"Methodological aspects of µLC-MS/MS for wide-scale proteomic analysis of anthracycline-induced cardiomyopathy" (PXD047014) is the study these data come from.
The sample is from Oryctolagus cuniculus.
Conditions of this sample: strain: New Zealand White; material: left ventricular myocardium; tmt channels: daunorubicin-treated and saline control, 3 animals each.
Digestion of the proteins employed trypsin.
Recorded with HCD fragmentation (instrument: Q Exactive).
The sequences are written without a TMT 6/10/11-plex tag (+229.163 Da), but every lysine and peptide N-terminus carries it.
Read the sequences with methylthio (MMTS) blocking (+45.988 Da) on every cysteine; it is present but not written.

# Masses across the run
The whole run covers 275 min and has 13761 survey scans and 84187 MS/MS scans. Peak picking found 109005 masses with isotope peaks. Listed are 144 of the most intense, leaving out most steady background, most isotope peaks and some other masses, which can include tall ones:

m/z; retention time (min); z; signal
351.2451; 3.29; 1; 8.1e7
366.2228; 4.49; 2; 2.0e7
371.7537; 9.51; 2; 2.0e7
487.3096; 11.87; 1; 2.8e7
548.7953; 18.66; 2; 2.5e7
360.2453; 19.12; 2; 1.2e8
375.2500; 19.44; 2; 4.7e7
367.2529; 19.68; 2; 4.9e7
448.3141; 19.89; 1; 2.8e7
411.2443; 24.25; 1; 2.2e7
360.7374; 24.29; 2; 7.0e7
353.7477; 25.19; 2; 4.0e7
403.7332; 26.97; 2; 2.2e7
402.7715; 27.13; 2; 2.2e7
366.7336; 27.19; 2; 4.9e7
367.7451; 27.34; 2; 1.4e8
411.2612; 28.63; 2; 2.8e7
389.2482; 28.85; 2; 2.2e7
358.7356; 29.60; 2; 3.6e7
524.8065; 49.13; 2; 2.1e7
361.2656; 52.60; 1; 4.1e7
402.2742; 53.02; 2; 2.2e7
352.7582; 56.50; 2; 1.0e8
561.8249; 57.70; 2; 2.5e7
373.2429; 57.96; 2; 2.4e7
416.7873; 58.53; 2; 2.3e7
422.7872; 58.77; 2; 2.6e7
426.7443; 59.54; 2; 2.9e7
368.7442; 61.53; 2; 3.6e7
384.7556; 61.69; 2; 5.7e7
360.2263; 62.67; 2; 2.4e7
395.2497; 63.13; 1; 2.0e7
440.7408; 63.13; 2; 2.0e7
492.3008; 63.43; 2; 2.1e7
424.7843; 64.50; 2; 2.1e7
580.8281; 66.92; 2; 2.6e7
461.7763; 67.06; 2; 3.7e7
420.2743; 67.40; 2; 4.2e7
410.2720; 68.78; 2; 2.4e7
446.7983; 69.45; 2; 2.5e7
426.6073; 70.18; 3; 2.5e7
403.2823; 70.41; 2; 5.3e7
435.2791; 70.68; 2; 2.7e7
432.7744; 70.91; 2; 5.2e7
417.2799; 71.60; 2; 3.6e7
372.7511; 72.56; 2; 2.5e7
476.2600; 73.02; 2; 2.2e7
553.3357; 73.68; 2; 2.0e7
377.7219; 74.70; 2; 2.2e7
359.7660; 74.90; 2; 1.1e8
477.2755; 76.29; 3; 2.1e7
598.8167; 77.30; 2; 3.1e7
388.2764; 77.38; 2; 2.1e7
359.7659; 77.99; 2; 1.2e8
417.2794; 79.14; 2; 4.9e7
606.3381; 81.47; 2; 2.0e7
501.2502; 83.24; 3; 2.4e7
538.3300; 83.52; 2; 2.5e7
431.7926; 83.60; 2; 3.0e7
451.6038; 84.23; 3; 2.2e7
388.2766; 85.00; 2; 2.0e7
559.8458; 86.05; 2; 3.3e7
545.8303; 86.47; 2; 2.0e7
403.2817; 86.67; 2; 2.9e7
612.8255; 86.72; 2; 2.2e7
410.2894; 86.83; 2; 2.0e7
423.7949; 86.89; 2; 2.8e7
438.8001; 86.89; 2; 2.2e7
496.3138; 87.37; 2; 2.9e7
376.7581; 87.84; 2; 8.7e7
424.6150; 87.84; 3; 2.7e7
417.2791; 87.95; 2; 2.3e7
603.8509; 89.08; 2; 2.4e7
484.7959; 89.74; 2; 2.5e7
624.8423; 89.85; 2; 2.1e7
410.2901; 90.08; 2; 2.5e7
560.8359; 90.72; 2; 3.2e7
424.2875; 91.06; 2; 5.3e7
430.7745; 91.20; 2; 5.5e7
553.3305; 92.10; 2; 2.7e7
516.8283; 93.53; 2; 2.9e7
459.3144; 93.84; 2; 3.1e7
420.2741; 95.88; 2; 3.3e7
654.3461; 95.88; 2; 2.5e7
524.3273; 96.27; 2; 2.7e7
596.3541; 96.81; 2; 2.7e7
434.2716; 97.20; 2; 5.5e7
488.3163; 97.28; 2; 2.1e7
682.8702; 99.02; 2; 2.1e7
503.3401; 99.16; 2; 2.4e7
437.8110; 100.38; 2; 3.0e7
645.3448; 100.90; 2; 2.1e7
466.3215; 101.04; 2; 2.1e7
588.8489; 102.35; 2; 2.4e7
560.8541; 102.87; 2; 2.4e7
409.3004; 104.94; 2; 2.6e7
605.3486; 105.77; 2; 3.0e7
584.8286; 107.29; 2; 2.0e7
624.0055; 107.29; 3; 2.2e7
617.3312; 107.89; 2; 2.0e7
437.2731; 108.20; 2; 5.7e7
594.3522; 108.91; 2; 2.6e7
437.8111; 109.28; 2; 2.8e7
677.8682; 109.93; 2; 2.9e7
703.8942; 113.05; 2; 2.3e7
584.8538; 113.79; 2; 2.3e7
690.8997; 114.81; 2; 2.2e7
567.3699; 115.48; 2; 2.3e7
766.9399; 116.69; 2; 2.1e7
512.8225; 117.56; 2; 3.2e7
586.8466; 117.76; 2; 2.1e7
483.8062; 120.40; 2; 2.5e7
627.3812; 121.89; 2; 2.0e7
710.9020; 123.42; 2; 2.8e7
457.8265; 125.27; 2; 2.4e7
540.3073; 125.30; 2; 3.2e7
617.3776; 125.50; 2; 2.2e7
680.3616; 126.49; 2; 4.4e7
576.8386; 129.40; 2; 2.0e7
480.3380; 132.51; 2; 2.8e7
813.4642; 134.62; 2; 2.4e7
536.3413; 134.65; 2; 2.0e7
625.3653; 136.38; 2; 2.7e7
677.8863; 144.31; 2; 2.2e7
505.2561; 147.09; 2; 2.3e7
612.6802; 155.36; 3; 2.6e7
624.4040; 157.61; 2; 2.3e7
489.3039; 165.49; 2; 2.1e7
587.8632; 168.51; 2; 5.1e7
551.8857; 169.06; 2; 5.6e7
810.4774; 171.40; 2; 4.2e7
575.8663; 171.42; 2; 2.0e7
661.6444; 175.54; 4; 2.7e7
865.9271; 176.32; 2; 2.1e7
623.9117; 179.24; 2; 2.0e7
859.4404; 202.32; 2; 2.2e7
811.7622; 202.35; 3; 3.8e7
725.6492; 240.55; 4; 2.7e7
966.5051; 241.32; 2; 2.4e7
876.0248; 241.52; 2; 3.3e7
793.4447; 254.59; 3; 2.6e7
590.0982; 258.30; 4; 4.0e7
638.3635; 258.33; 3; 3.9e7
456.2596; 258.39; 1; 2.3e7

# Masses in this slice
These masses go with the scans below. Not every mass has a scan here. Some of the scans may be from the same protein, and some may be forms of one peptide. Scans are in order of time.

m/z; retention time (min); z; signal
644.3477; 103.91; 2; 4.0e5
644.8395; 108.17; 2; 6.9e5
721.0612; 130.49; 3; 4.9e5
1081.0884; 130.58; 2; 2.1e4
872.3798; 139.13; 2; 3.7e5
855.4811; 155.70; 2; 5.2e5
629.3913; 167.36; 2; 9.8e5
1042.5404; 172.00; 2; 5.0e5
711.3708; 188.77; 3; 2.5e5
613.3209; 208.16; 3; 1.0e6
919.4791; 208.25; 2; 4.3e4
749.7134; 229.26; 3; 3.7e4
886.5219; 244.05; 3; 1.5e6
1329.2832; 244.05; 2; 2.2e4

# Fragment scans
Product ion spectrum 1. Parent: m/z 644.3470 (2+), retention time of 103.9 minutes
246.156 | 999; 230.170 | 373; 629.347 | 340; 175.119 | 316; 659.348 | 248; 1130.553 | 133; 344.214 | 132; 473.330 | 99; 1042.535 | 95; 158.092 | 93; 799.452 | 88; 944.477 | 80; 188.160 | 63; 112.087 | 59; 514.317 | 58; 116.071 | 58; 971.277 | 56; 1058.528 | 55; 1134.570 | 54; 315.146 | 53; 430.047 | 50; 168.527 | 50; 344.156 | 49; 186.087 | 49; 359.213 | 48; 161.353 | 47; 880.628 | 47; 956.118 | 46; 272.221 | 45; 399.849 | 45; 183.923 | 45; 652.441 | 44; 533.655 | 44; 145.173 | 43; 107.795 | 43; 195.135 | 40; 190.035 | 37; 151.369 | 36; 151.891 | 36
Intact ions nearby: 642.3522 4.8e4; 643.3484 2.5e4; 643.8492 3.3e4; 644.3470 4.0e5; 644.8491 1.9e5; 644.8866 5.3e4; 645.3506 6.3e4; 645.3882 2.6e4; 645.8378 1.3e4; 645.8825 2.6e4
Peptide candidates: {"NGLDLGQDAR": "99%"}
Annotated peaks: 112.09 immonium R-17 | 158.09 y1-17 | 175.12 y1 | 186.09 internal GQ | 230.17 whole tag | 246.16 y2 | 344.16 y3-17 | 344.21 b1 | 514.32 b3 | 629.35 b4 | 659.35 y6 | 799.45 b6 | 944.48 y9 | 1042.54 b8

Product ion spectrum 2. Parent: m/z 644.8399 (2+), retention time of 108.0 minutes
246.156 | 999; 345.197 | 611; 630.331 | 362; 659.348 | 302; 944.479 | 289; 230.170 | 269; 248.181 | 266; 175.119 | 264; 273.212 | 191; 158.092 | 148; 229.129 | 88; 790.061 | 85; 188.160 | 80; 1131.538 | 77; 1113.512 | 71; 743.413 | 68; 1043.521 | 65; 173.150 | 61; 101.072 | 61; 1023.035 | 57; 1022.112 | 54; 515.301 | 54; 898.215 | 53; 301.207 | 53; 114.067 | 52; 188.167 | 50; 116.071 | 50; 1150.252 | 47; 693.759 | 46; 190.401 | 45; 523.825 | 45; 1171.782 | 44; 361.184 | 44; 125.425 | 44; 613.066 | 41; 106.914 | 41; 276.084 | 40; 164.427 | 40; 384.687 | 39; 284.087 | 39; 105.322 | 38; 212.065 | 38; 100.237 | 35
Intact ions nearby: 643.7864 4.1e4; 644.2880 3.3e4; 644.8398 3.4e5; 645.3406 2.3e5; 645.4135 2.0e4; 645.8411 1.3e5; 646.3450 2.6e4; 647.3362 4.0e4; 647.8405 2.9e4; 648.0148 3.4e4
Relative to scan 1, the neutral mass is about 0.99 Da heavier. The peaks in common include that scan's y1, y2, y6 and y9. Moved by the same mass: that scan's b1 to 345.20, b3 to 515.30, b4 to 630.33, b8 to 1043.52.
Peptide candidates: {"N[Deamidated]GLDLGQDAR": "99%"}
Annotated peaks: 101.07 immonium Q | 158.09 y1-17 | 175.12 y1 | 229.13 y2-17 | 230.17 whole tag | 246.16 y2 | 345.20 b1 | 361.18 y3 | 515.30 b3 | 630.33 b4 | 659.35 y6 | 743.41 b5 | 944.48 y9 | 1043.52 b8

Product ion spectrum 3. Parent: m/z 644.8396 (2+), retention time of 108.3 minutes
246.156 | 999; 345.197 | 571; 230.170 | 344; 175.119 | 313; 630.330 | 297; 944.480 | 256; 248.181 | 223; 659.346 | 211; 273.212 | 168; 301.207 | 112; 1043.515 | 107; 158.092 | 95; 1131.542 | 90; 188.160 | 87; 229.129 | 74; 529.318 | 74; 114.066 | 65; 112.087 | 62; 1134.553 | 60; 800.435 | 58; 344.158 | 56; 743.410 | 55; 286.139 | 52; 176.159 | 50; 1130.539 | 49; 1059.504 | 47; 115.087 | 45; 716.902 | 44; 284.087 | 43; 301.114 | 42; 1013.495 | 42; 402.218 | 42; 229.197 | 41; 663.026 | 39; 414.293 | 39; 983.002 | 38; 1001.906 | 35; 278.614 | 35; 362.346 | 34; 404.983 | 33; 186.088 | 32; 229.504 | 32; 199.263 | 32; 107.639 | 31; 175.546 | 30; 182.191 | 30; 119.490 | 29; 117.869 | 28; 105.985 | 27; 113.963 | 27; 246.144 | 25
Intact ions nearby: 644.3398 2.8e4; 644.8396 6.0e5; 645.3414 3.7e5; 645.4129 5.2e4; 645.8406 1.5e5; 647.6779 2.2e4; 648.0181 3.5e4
Same precursor as scan 2 and at about the same time. The peaks in common include that scan's b1, b4, b5, b8, y1, y2, y6 and y9.
Peptide candidates: {"N[Deamidated]GLDLGQDAR": "99%"}
Annotated peaks: 112.09 immonium R-17 | 158.09 y1-17 | 175.12 y1 | 186.09 internal GQ | 229.13 y2-17 | 230.17 whole tag | 246.16 y2 | 286.14 internal GLD | 301.11 internal GQD | 344.16 y3-17 | 345.20 b1 | 402.22 b2 | 630.33 b4 | 659.35 y6 | 743.41 b5 | 800.44 b6 | 944.48 y9 | 1043.52 b8

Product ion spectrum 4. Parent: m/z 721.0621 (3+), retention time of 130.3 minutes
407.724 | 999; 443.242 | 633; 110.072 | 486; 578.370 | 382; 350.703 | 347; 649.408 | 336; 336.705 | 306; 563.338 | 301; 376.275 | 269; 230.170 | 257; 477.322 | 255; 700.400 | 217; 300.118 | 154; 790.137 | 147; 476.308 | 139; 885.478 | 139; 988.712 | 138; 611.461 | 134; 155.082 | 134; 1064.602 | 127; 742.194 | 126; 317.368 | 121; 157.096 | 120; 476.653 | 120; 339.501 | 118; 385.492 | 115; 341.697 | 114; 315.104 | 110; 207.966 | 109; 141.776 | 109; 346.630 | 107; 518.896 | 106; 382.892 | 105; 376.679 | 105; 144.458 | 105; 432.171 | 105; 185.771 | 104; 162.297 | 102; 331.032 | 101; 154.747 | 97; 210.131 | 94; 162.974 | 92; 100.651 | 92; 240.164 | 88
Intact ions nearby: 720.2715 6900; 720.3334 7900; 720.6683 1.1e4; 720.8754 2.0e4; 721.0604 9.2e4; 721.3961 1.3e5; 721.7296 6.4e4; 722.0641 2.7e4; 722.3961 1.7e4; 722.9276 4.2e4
Peptide candidates: {"VFSHNAVGPSDTAATTK": "99%"}
Annotated peaks: 110.07 immonium H | 155.08 internal GP | 157.10 internal VG | 230.17 whole tag | 300.12 internal PSD | 341.70 b4-18^2 | 350.70 b4^2 | 376.28 y1 | 407.72 b5^2 | 443.24 b6^2 | 476.31 b2 | 477.32 y2 | 563.34 b3 | 578.37 y3 | 649.41 y4 | 700.40 b4 | 885.48 b6

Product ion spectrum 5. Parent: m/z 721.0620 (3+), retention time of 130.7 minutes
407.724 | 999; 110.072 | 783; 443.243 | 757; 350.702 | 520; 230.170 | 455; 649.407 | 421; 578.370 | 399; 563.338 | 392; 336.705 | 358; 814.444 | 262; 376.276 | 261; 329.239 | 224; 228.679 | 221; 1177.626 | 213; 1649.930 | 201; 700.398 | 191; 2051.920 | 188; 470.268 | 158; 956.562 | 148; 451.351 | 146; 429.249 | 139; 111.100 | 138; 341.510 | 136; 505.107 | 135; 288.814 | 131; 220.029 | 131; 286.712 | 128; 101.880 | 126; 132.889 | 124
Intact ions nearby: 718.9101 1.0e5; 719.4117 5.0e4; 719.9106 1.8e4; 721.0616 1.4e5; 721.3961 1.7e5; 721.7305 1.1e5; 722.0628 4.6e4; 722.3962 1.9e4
Same precursor as scan 4 and at about the same time. The peaks in common include that scan's b3, b4, b4^2, b5^2, b6^2, y1, y3 and y4.
Peptide candidates: {"VFSHNAVGPSDTAATTK": "99%"}
Annotated peaks: 110.07 immonium H | 230.17 whole tag | 329.24 b1 | 350.70 b4^2 | 376.28 y1 | 407.72 b5^2 | 443.24 b6^2 | 563.34 b3 | 578.37 y3 | 649.41 y4 | 700.40 b4 | 814.44 b5 | 1177.63 y10

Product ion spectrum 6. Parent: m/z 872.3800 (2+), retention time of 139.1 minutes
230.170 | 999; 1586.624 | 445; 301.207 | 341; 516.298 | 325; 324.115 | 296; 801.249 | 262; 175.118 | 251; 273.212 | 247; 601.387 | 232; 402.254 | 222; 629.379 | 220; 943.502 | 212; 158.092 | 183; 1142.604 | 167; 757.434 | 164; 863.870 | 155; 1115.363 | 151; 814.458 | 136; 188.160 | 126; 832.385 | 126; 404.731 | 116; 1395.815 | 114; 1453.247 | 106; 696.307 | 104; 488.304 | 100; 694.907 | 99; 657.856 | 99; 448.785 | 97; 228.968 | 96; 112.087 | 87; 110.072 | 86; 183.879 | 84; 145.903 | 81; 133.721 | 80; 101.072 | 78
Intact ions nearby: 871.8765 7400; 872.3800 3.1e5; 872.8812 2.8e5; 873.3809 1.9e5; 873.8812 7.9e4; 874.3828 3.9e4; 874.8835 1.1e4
Peptide candidates: {"ATNLQGEAQCECR": "99%"}
Annotated peaks: 101.07 immonium Q | 112.09 immonium R-17 | 158.09 y1-17 | 175.12 y1 | 230.17 whole tag | 273.21 a1 | 301.21 b1 | 324.12 y2 | 402.25 b2 | 488.30 a3 | 516.30 b3 | 601.39 a4 | 629.38 b4 | 757.43 b5 | 801.25 y6 | 814.46 b6 | 863.87 precursor-17^2 | 943.50 b7 | 1115.36 y9 | 1142.60 b9

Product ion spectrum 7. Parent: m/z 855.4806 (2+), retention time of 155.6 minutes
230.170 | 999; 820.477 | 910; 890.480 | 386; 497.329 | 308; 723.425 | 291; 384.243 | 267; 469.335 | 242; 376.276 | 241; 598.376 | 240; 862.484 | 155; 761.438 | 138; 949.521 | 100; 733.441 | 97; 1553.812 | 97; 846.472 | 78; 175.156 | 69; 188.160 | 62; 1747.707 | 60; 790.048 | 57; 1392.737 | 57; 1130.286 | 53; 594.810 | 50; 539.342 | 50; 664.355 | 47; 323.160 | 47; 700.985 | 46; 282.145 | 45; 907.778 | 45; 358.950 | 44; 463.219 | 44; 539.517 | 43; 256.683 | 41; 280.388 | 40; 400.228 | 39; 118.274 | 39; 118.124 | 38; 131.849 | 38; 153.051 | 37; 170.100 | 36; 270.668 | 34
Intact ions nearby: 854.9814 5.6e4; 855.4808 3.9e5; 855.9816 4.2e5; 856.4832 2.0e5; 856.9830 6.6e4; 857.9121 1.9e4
Peptide candidates: {"PGITYEPPSYK": "99%"}
Annotated peaks: 230.17 whole tag | 282.15 internal PPS | 376.28 y1 | 384.24 b2 | 469.34 a3 | 497.33 b3 | 539.34 y2 | 598.38 b4 | 723.43 y4 | 733.44 a5 | 761.44 b5 | 820.48 y5 | 846.47 precursor-18^2 | 862.48 a6 | 890.48 b6 | 949.52 y6

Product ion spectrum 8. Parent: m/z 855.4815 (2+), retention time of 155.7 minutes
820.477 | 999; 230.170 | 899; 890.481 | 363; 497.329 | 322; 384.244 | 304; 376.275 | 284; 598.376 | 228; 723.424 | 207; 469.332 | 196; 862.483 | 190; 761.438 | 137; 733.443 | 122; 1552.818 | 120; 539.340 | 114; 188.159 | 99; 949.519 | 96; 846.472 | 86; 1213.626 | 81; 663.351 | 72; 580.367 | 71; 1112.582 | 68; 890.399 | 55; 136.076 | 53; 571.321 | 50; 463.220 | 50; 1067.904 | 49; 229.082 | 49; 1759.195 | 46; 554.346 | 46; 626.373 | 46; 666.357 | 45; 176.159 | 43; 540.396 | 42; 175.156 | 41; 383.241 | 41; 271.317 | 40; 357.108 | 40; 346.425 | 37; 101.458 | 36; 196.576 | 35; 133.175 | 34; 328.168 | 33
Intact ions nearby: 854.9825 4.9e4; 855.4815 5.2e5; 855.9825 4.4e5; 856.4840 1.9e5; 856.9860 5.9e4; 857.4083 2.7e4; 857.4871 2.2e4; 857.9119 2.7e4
The same precursor as scan 7 and at about the same time. Shared peaks include scan 7's b4, b5, b6, y1, y2, y4, y5 and y6.
Peptide candidates: {"PGITYEPPSYK": "99%"}
Annotated peaks: 136.08 immonium Y | 230.17 whole tag | 376.28 y1 | 384.24 b2 | 469.33 a3 | 497.33 b3 | 539.34 y2 | 580.37 b4-18 | 598.38 b4 | 626.37 y3 | 723.42 y4 | 733.44 a5 | 761.44 b5 | 820.48 y5 | 846.47 precursor-18^2 | 862.48 a6 | 890.48 b6 | 949.52 y6 | 1112.58 y7 | 1213.63 y8

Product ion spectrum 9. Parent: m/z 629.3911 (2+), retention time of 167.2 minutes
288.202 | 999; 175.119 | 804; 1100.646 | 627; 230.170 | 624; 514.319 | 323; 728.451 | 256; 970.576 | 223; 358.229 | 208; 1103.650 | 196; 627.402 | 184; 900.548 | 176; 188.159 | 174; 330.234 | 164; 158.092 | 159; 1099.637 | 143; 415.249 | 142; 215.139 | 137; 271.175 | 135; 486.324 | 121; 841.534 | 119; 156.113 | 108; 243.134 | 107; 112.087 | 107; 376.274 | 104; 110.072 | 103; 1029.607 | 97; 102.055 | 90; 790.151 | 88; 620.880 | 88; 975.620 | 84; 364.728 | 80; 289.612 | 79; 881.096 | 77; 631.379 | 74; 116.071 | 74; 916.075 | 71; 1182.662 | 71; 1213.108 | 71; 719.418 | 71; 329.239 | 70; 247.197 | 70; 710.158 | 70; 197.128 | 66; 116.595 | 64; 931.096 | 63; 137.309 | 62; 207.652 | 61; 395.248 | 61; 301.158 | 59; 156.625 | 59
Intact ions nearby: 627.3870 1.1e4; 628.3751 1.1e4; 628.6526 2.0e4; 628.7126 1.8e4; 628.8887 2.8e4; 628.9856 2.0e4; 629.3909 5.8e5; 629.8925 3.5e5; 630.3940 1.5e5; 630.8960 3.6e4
Peptide candidates: {"QGVLTLEIR": "99%"}
Annotated peaks: 102.06 immonium E | 112.09 immonium R-17 | 158.09 y1-17 | 175.12 y1 | 197.13 internal LT-18 | 215.14 internal LT | 230.17 whole tag | 243.13 internal LE | 271.18 y2-17 | 288.20 y2 | 330.23 a1 | 358.23 b1 | 415.25 b2 | 486.32 a3 | 514.32 b3 | 620.88 precursor-17^2 | 627.40 b4 | 631.38 y5 | 728.45 b5 | 841.53 b6 | 900.55 y8 | 970.58 b7

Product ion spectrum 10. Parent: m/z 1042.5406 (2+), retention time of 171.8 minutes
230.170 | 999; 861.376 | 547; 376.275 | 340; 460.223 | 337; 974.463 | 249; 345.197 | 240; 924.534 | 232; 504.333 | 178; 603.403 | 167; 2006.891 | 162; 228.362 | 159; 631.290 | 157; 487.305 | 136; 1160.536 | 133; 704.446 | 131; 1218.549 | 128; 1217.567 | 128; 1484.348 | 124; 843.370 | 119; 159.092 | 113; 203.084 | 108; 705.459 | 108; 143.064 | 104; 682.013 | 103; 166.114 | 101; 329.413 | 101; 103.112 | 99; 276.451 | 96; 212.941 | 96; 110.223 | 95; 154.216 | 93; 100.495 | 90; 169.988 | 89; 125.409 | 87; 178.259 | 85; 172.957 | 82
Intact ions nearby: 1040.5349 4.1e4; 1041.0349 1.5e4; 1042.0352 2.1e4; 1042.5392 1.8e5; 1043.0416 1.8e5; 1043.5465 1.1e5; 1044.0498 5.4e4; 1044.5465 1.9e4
Peptide candidates: {"DDGNTEIWGYTVQK": "99%"}
Annotated peaks: 159.09 immonium W | 230.17 whole tag | 345.20 b1 | 376.28 y1 | 460.22 b2 | 487.31 y2-17 | 504.33 y2 | 603.40 y3 | 631.29 b4 | 704.45 y4 | 843.37 b6-18 | 861.38 b6 | 924.53 y6 | 974.46 b7 | 1160.54 b8 | 1217.57 b9

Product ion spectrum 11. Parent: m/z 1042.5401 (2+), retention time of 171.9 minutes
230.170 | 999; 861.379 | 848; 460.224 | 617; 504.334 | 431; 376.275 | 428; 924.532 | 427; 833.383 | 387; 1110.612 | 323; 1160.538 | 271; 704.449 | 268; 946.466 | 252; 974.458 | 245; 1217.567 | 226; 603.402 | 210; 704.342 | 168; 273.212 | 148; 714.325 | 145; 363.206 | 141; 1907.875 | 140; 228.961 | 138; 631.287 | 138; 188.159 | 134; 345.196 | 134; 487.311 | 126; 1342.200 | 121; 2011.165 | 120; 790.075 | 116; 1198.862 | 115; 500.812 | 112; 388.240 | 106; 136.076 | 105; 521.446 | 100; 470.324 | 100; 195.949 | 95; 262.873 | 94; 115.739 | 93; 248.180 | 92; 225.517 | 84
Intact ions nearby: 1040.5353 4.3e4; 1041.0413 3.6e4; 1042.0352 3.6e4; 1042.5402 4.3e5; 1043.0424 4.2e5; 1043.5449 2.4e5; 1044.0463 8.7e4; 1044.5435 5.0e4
Same precursor as scan 10 and at about the same time. Shared peaks include that scan's b7, b8, b9, y1, y2, y3, y4 and y6.
Peptide candidates: {"DDGNTEIWGYTVQK": "99%"}
Annotated peaks: 136.08 immonium Y | 230.17 whole tag | 345.20 b1 | 376.28 y1 | 460.22 b2 | 487.31 y2-17 | 504.33 y2 | 603.40 y3 | 631.29 b4 | 704.45 y4 | 714.33 b5-18 | 833.38 a6 | 861.38 b6 | 924.53 y6 | 946.47 a7 | 974.46 b7 | 1110.61 y7 | 1160.54 b8 | 1217.57 b9

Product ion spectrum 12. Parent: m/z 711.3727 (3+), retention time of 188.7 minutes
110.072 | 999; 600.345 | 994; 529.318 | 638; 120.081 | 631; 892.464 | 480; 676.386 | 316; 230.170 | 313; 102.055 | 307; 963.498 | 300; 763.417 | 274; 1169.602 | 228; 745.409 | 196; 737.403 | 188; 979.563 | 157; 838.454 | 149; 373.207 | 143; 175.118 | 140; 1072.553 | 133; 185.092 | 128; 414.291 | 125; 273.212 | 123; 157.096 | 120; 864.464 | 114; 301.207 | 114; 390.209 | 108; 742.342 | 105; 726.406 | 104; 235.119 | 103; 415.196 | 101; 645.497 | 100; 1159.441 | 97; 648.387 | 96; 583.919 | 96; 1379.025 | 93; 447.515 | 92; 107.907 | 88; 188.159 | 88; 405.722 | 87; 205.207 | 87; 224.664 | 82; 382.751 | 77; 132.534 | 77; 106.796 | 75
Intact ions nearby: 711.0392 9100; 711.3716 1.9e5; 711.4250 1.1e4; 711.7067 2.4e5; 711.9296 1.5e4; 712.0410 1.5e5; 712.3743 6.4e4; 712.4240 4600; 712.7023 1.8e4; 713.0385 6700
Peptide candidates: {"ALDFSEAPSFTHPLTNR": "99%"}
Annotated peaks: 102.06 immonium E | 110.07 immonium H | 120.08 immonium F | 157.10 internal PS-28 | 175.12 y1 | 185.09 internal PS | 230.17 whole tag | 235.12 internal HP | 273.21 a1 | 301.21 b1 | 390.21 y3 | 414.29 b2 | 529.32 b3 | 600.35 y5 | 648.39 a4 | 676.39 b4 | 737.40 y6 | 745.41 b5-18 | 763.42 b5 | 838.45 y7 | 864.46 a6 | 892.46 b6 | 963.50 b7 | 1072.55 y9 | 1169.60 y10

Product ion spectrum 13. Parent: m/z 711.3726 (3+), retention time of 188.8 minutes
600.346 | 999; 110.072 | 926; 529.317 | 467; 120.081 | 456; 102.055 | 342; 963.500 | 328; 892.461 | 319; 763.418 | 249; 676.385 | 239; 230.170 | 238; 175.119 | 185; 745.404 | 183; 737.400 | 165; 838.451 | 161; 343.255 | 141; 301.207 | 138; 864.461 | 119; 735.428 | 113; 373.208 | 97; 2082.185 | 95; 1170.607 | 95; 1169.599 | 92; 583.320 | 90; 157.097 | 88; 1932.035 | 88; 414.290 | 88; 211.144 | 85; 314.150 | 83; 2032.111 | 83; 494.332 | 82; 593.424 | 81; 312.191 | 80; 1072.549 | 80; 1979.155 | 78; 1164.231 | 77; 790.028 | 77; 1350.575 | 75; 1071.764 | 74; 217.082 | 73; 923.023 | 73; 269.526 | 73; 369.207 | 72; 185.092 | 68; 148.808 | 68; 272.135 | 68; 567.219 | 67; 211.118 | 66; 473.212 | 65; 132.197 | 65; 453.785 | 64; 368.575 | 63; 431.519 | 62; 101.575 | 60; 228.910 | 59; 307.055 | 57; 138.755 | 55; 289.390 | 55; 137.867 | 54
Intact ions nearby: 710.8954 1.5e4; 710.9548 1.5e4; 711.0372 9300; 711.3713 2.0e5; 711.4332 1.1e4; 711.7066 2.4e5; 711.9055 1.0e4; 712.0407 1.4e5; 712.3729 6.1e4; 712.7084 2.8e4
Same precursor as scan 12 and at about the same time. Shared peaks include that scan's b6, b7, y1, y5, y6, y7, y9 and y10.
Peptide candidates: {"ALDFSEAPSFTHPLTNR": "99%"}
Annotated peaks: 102.06 immonium E | 110.07 immonium H | 120.08 immonium F | 157.10 internal PS-28 | 175.12 y1 | 185.09 internal PS | 211.14 internal PL | 217.08 internal SE | 230.17 whole tag | 272.14 y2-17 | 301.21 b1 | 312.19 internal PLT | 369.21 y6^2 | 414.29 b2 | 473.21 internal SFTH | 529.32 b3 | 583.32 y5-17 | 600.35 y5 | 676.39 b4 | 737.40 y6 | 745.40 b5-18 | 763.42 b5 | 838.45 y7 | 864.46 a6 | 892.46 b6 | 963.50 b7 | 1072.55 y9 | 1169.60 y10 | 1170.61 y10+i

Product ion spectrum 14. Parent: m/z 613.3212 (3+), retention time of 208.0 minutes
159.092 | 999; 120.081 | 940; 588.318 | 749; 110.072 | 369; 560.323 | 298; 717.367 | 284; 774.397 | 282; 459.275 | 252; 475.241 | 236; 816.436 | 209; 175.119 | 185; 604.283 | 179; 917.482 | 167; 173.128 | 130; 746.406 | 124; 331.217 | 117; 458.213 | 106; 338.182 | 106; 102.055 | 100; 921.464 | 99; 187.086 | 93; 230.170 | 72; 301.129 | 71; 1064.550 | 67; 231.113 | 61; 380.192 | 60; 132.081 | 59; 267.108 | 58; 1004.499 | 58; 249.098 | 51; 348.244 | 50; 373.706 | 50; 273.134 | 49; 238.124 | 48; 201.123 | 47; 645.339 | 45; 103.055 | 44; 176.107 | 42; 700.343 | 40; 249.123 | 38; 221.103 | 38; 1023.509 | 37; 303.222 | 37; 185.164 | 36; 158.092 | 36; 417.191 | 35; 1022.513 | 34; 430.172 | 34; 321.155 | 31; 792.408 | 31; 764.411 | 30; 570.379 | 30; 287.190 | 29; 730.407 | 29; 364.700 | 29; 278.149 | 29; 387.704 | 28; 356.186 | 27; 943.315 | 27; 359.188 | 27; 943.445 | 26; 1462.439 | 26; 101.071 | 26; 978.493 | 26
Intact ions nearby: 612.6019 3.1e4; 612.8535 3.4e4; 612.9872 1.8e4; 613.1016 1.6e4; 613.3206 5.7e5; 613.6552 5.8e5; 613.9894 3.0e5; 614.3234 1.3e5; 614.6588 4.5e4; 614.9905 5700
Peptide candidates: {"TQEWFTVLEHYR": "99%"}
Annotated peaks: 101.07 immonium Q | 102.06 immonium E | 110.07 immonium H | 120.08 immonium F | 158.09 y1-17 | 159.09 immonium W | 173.13 internal TV-28 | 175.12 y1 | 201.12 internal TV | 230.17 whole tag | 231.11 internal FT-18 | 238.12 y3^2 | 249.10 internal EH-18 | 249.12 internal FT | 267.11 internal EH | 273.13 internal HY-28 | 301.13 internal HY | 303.22 a1 | 321.16 y2-17 | 331.22 b1 | 338.18 y2 | 359.19 y5^2 | 380.19 internal LEH | 430.17 internal EHY | 458.21 y3-17 | 459.28 b2 | 475.24 y3 | 560.32 a3 | 588.32 b3 | 604.28 y4 | 700.34 y5-17 | 717.37 y5 | 746.41 a4 | 774.40 b4 | 816.44 y6 | 917.48 y7 | 921.46 b5 | 1004.50 b6-18 | 1022.51 b6 | 1023.51 b6+i | 1064.55 y8

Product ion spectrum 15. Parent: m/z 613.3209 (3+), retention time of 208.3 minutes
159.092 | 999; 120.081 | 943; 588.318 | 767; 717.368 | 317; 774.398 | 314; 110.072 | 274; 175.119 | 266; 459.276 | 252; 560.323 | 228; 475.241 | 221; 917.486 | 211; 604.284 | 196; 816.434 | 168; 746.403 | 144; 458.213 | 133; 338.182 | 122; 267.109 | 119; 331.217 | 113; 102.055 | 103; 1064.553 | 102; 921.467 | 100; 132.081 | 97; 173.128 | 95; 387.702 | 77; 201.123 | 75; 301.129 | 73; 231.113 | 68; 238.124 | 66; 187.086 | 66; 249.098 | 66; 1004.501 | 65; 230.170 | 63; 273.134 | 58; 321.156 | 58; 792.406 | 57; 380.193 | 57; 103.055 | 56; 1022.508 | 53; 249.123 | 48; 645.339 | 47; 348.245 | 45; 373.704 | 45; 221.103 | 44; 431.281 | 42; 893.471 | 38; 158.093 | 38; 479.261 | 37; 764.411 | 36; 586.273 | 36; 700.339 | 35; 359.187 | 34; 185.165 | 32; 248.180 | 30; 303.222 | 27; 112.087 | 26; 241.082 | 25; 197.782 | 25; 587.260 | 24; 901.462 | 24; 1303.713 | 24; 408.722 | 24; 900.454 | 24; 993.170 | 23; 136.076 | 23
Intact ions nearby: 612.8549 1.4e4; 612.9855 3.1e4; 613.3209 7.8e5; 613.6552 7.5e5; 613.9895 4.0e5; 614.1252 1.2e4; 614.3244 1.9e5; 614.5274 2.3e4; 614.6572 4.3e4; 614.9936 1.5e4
The same precursor as scan 14 and at about the same time. Recurring here: that scan's y3, y3^2, y4, y5, y5^2, y6, y7 and y8.
Peptide candidates: {"TQEWFTVLEHYR": "99%"}
Annotated peaks: 102.06 immonium E | 110.07 immonium H | 112.09 immonium R-17 | 120.08 immonium F | 136.08 immonium Y | 158.09 y1-17 | 159.09 immonium W | 173.13 internal TV-28 | 175.12 y1 | 201.12 internal TV | 230.17 whole tag | 231.11 internal FT-18 | 238.12 y3^2 | 249.10 internal EH-18 | 249.12 internal FT | 267.11 internal EH | 273.13 internal HY-28 | 301.13 internal HY | 303.22 a1 | 321.16 y2-17 | 331.22 b1 | 338.18 y2 | 359.19 y5^2 | 380.19 internal LEH | 408.72 y6^2 | 431.28 a2 | 458.21 y3-17 | 459.28 b2 | 475.24 y3 | 479.26 internal VLEH | 560.32 a3 | 586.27 y4-18 | 587.26 y4-17 | 588.32 b3 | 604.28 y4 | 700.34 y5-17 | 717.37 y5 | 746.40 a4 | 774.40 b4 | 816.43 y6 | 893.47 a5 | 900.45 y7-17 | 901.46 y7-17+i | 917.49 y7 | 921.47 b5 | 1004.50 b6-18 | 1022.51 b6 | 1064.55 y8

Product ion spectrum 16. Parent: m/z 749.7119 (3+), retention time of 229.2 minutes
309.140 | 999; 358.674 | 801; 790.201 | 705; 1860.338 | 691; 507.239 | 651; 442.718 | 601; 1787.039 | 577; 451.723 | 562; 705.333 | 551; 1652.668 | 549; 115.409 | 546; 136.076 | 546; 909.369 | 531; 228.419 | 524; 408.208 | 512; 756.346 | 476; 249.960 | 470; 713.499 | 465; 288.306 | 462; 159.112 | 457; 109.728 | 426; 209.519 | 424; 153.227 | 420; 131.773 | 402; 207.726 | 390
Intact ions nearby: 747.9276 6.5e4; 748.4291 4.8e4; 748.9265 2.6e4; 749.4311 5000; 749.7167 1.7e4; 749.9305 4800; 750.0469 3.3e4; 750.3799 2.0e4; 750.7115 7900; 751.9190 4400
Peptide candidates: {"THCVVSELIIGN[Deamidated]GYYFR": "35%", "none of these": "65%"}
Annotated peaks: 136.08 immonium Y | 309.14 b3^2 | 358.67 b4^2 | 408.21 b5^2 | 442.72 b6-18^2 | 451.72 b6^2 | 507.24 b7-18^2 | 705.33 y5

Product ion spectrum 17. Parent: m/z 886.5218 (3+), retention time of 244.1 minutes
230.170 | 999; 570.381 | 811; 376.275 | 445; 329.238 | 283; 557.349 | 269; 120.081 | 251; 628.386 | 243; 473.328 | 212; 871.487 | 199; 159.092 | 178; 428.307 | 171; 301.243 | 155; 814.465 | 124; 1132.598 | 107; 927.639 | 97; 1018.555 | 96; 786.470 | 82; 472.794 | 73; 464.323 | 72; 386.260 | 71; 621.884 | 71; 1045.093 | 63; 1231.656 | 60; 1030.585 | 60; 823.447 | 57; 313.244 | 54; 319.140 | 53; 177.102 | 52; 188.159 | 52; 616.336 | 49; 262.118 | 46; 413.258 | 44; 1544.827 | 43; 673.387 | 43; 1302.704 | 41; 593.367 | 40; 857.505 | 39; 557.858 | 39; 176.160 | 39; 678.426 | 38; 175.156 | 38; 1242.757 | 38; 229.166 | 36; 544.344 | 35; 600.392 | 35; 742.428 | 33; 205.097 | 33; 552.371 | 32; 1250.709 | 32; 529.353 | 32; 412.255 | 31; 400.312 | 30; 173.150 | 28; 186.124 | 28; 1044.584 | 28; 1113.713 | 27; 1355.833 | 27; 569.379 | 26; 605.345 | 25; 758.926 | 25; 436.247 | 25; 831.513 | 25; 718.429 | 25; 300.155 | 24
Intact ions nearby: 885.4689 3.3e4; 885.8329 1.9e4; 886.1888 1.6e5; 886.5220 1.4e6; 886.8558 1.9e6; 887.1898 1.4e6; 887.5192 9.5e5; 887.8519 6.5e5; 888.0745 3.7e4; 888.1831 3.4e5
Peptide candidates: {"VVEAWGFNVALEWKPPK": "99%"}
Annotated peaks: 120.08 immonium F | 159.09 immonium W | 177.10 internal GF-28 | 205.10 internal GF | 230.17 whole tag | 262.12 internal FN | 300.16 internal VEA | 301.24 a1 | 319.14 internal GFN | 329.24 b1 | 376.28 y1 | 400.31 a2 | 428.31 b2 | 464.32 y4^2 | 473.33 y2 | 529.35 a3 | 544.34 internal WK | 552.37 y3-18 | 557.35 b3 | 570.38 y3 | 600.39 a4 | 621.88 y6^2 | 628.39 b4 | 673.39 internal EWK | 678.43 y7^2 | 786.47 a5 | 814.47 b5 | 871.49 b6 | 927.64 y4 | 1018.56 b7 | 1044.58 b14^2 | 1045.09 b14^2+i | 1113.71 y5 | 1132.60 b8 | 1231.66 b9 | 1242.76 y6 | 1302.70 b10 | 1355.83 y7 | 1544.83 b12

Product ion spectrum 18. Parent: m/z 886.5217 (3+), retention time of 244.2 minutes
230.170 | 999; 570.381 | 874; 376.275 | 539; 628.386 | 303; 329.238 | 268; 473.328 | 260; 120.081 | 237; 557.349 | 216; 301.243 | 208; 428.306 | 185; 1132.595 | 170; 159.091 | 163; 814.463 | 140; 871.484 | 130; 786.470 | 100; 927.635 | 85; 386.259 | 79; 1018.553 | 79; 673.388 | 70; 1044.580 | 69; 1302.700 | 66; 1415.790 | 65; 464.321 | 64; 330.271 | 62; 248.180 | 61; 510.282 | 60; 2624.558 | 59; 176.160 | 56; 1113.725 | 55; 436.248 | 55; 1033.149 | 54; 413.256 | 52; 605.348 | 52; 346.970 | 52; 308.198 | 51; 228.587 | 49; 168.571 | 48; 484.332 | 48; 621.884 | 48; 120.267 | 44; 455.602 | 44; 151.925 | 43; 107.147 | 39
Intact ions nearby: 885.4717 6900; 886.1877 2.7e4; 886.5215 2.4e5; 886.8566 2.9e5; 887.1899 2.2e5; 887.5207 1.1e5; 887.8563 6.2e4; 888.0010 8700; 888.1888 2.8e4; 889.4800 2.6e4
The same precursor as scan 17 and at about the same time. Recurring here: that scan's b14^2, y1, y2, y3, y4, y4^2, y5 and y6^2.
Peptide candidates: {"VVEAWGFNVALEWKPPK": "99%"}
Annotated peaks: 120.08 immonium F | 159.09 immonium W | 230.17 whole tag | 301.24 a1 | 329.24 b1 | 376.28 y1 | 428.31 b2 | 464.32 y4^2 | 473.33 y2 | 557.35 b3 | 570.38 y3 | 621.88 y6^2 | 628.39 b4 | 673.39 internal EWK | 786.47 a5 | 814.46 b5 | 871.48 b6 | 927.64 y4 | 1018.55 b7 | 1044.58 b14^2 | 1113.73 y5 | 1132.60 b8 | 1302.70 b10 | 1415.79 b11

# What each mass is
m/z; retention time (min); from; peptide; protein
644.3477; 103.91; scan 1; NGLDLGQDAR; MYBPC3
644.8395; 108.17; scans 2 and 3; N[Deamidated]GLDLGQDAR; MYBPC3
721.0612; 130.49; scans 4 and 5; VFSHNAVGPSDTAATTK; MYBPC3
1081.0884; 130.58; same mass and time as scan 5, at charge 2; VFSHNAVGPSDTAATTK; MYBPC3
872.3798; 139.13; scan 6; ATNLQGEAQCECR; MYBPC3
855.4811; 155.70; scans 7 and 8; PGITYEPPSYK; MYBPC3
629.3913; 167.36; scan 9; QGVLTLEIR; MYBPC3
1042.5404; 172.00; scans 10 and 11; DDGNTEIWGYTVQK; MYBPC3
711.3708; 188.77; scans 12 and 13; ALDFSEAPSFTHPLTNR; MYBPC3
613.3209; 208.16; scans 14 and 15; TQEWFTVLEHYR; MYBPC3
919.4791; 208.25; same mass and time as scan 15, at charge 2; TQEWFTVLEHYR; MYBPC3
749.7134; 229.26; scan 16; THCVVSELIIGN[Deamidated]GYYFR (only a guess); MYBPC3, if the peptide is right
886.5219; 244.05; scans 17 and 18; VVEAWGFNVALEWKPPK; MYBPC3
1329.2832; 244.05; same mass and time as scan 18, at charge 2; VVEAWGFNVALEWKPPK; MYBPC3

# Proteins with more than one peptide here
- Scans 1, 2, 3, 4, 5, 6, 7, 8, 9, 10, 11, 12, 13, 14, 15, 17 and 18: 9 peptides of Myosin-binding protein C, cardiac-type (MYBPC3, A0A5F9C885). These scans cover residues 1050-1080, 1085-1096, 1115-1131, 1139-1166, 1193-1202, 1209-1217 and 1231-1243 of its 1250 residues. Scan 16 may belong here too.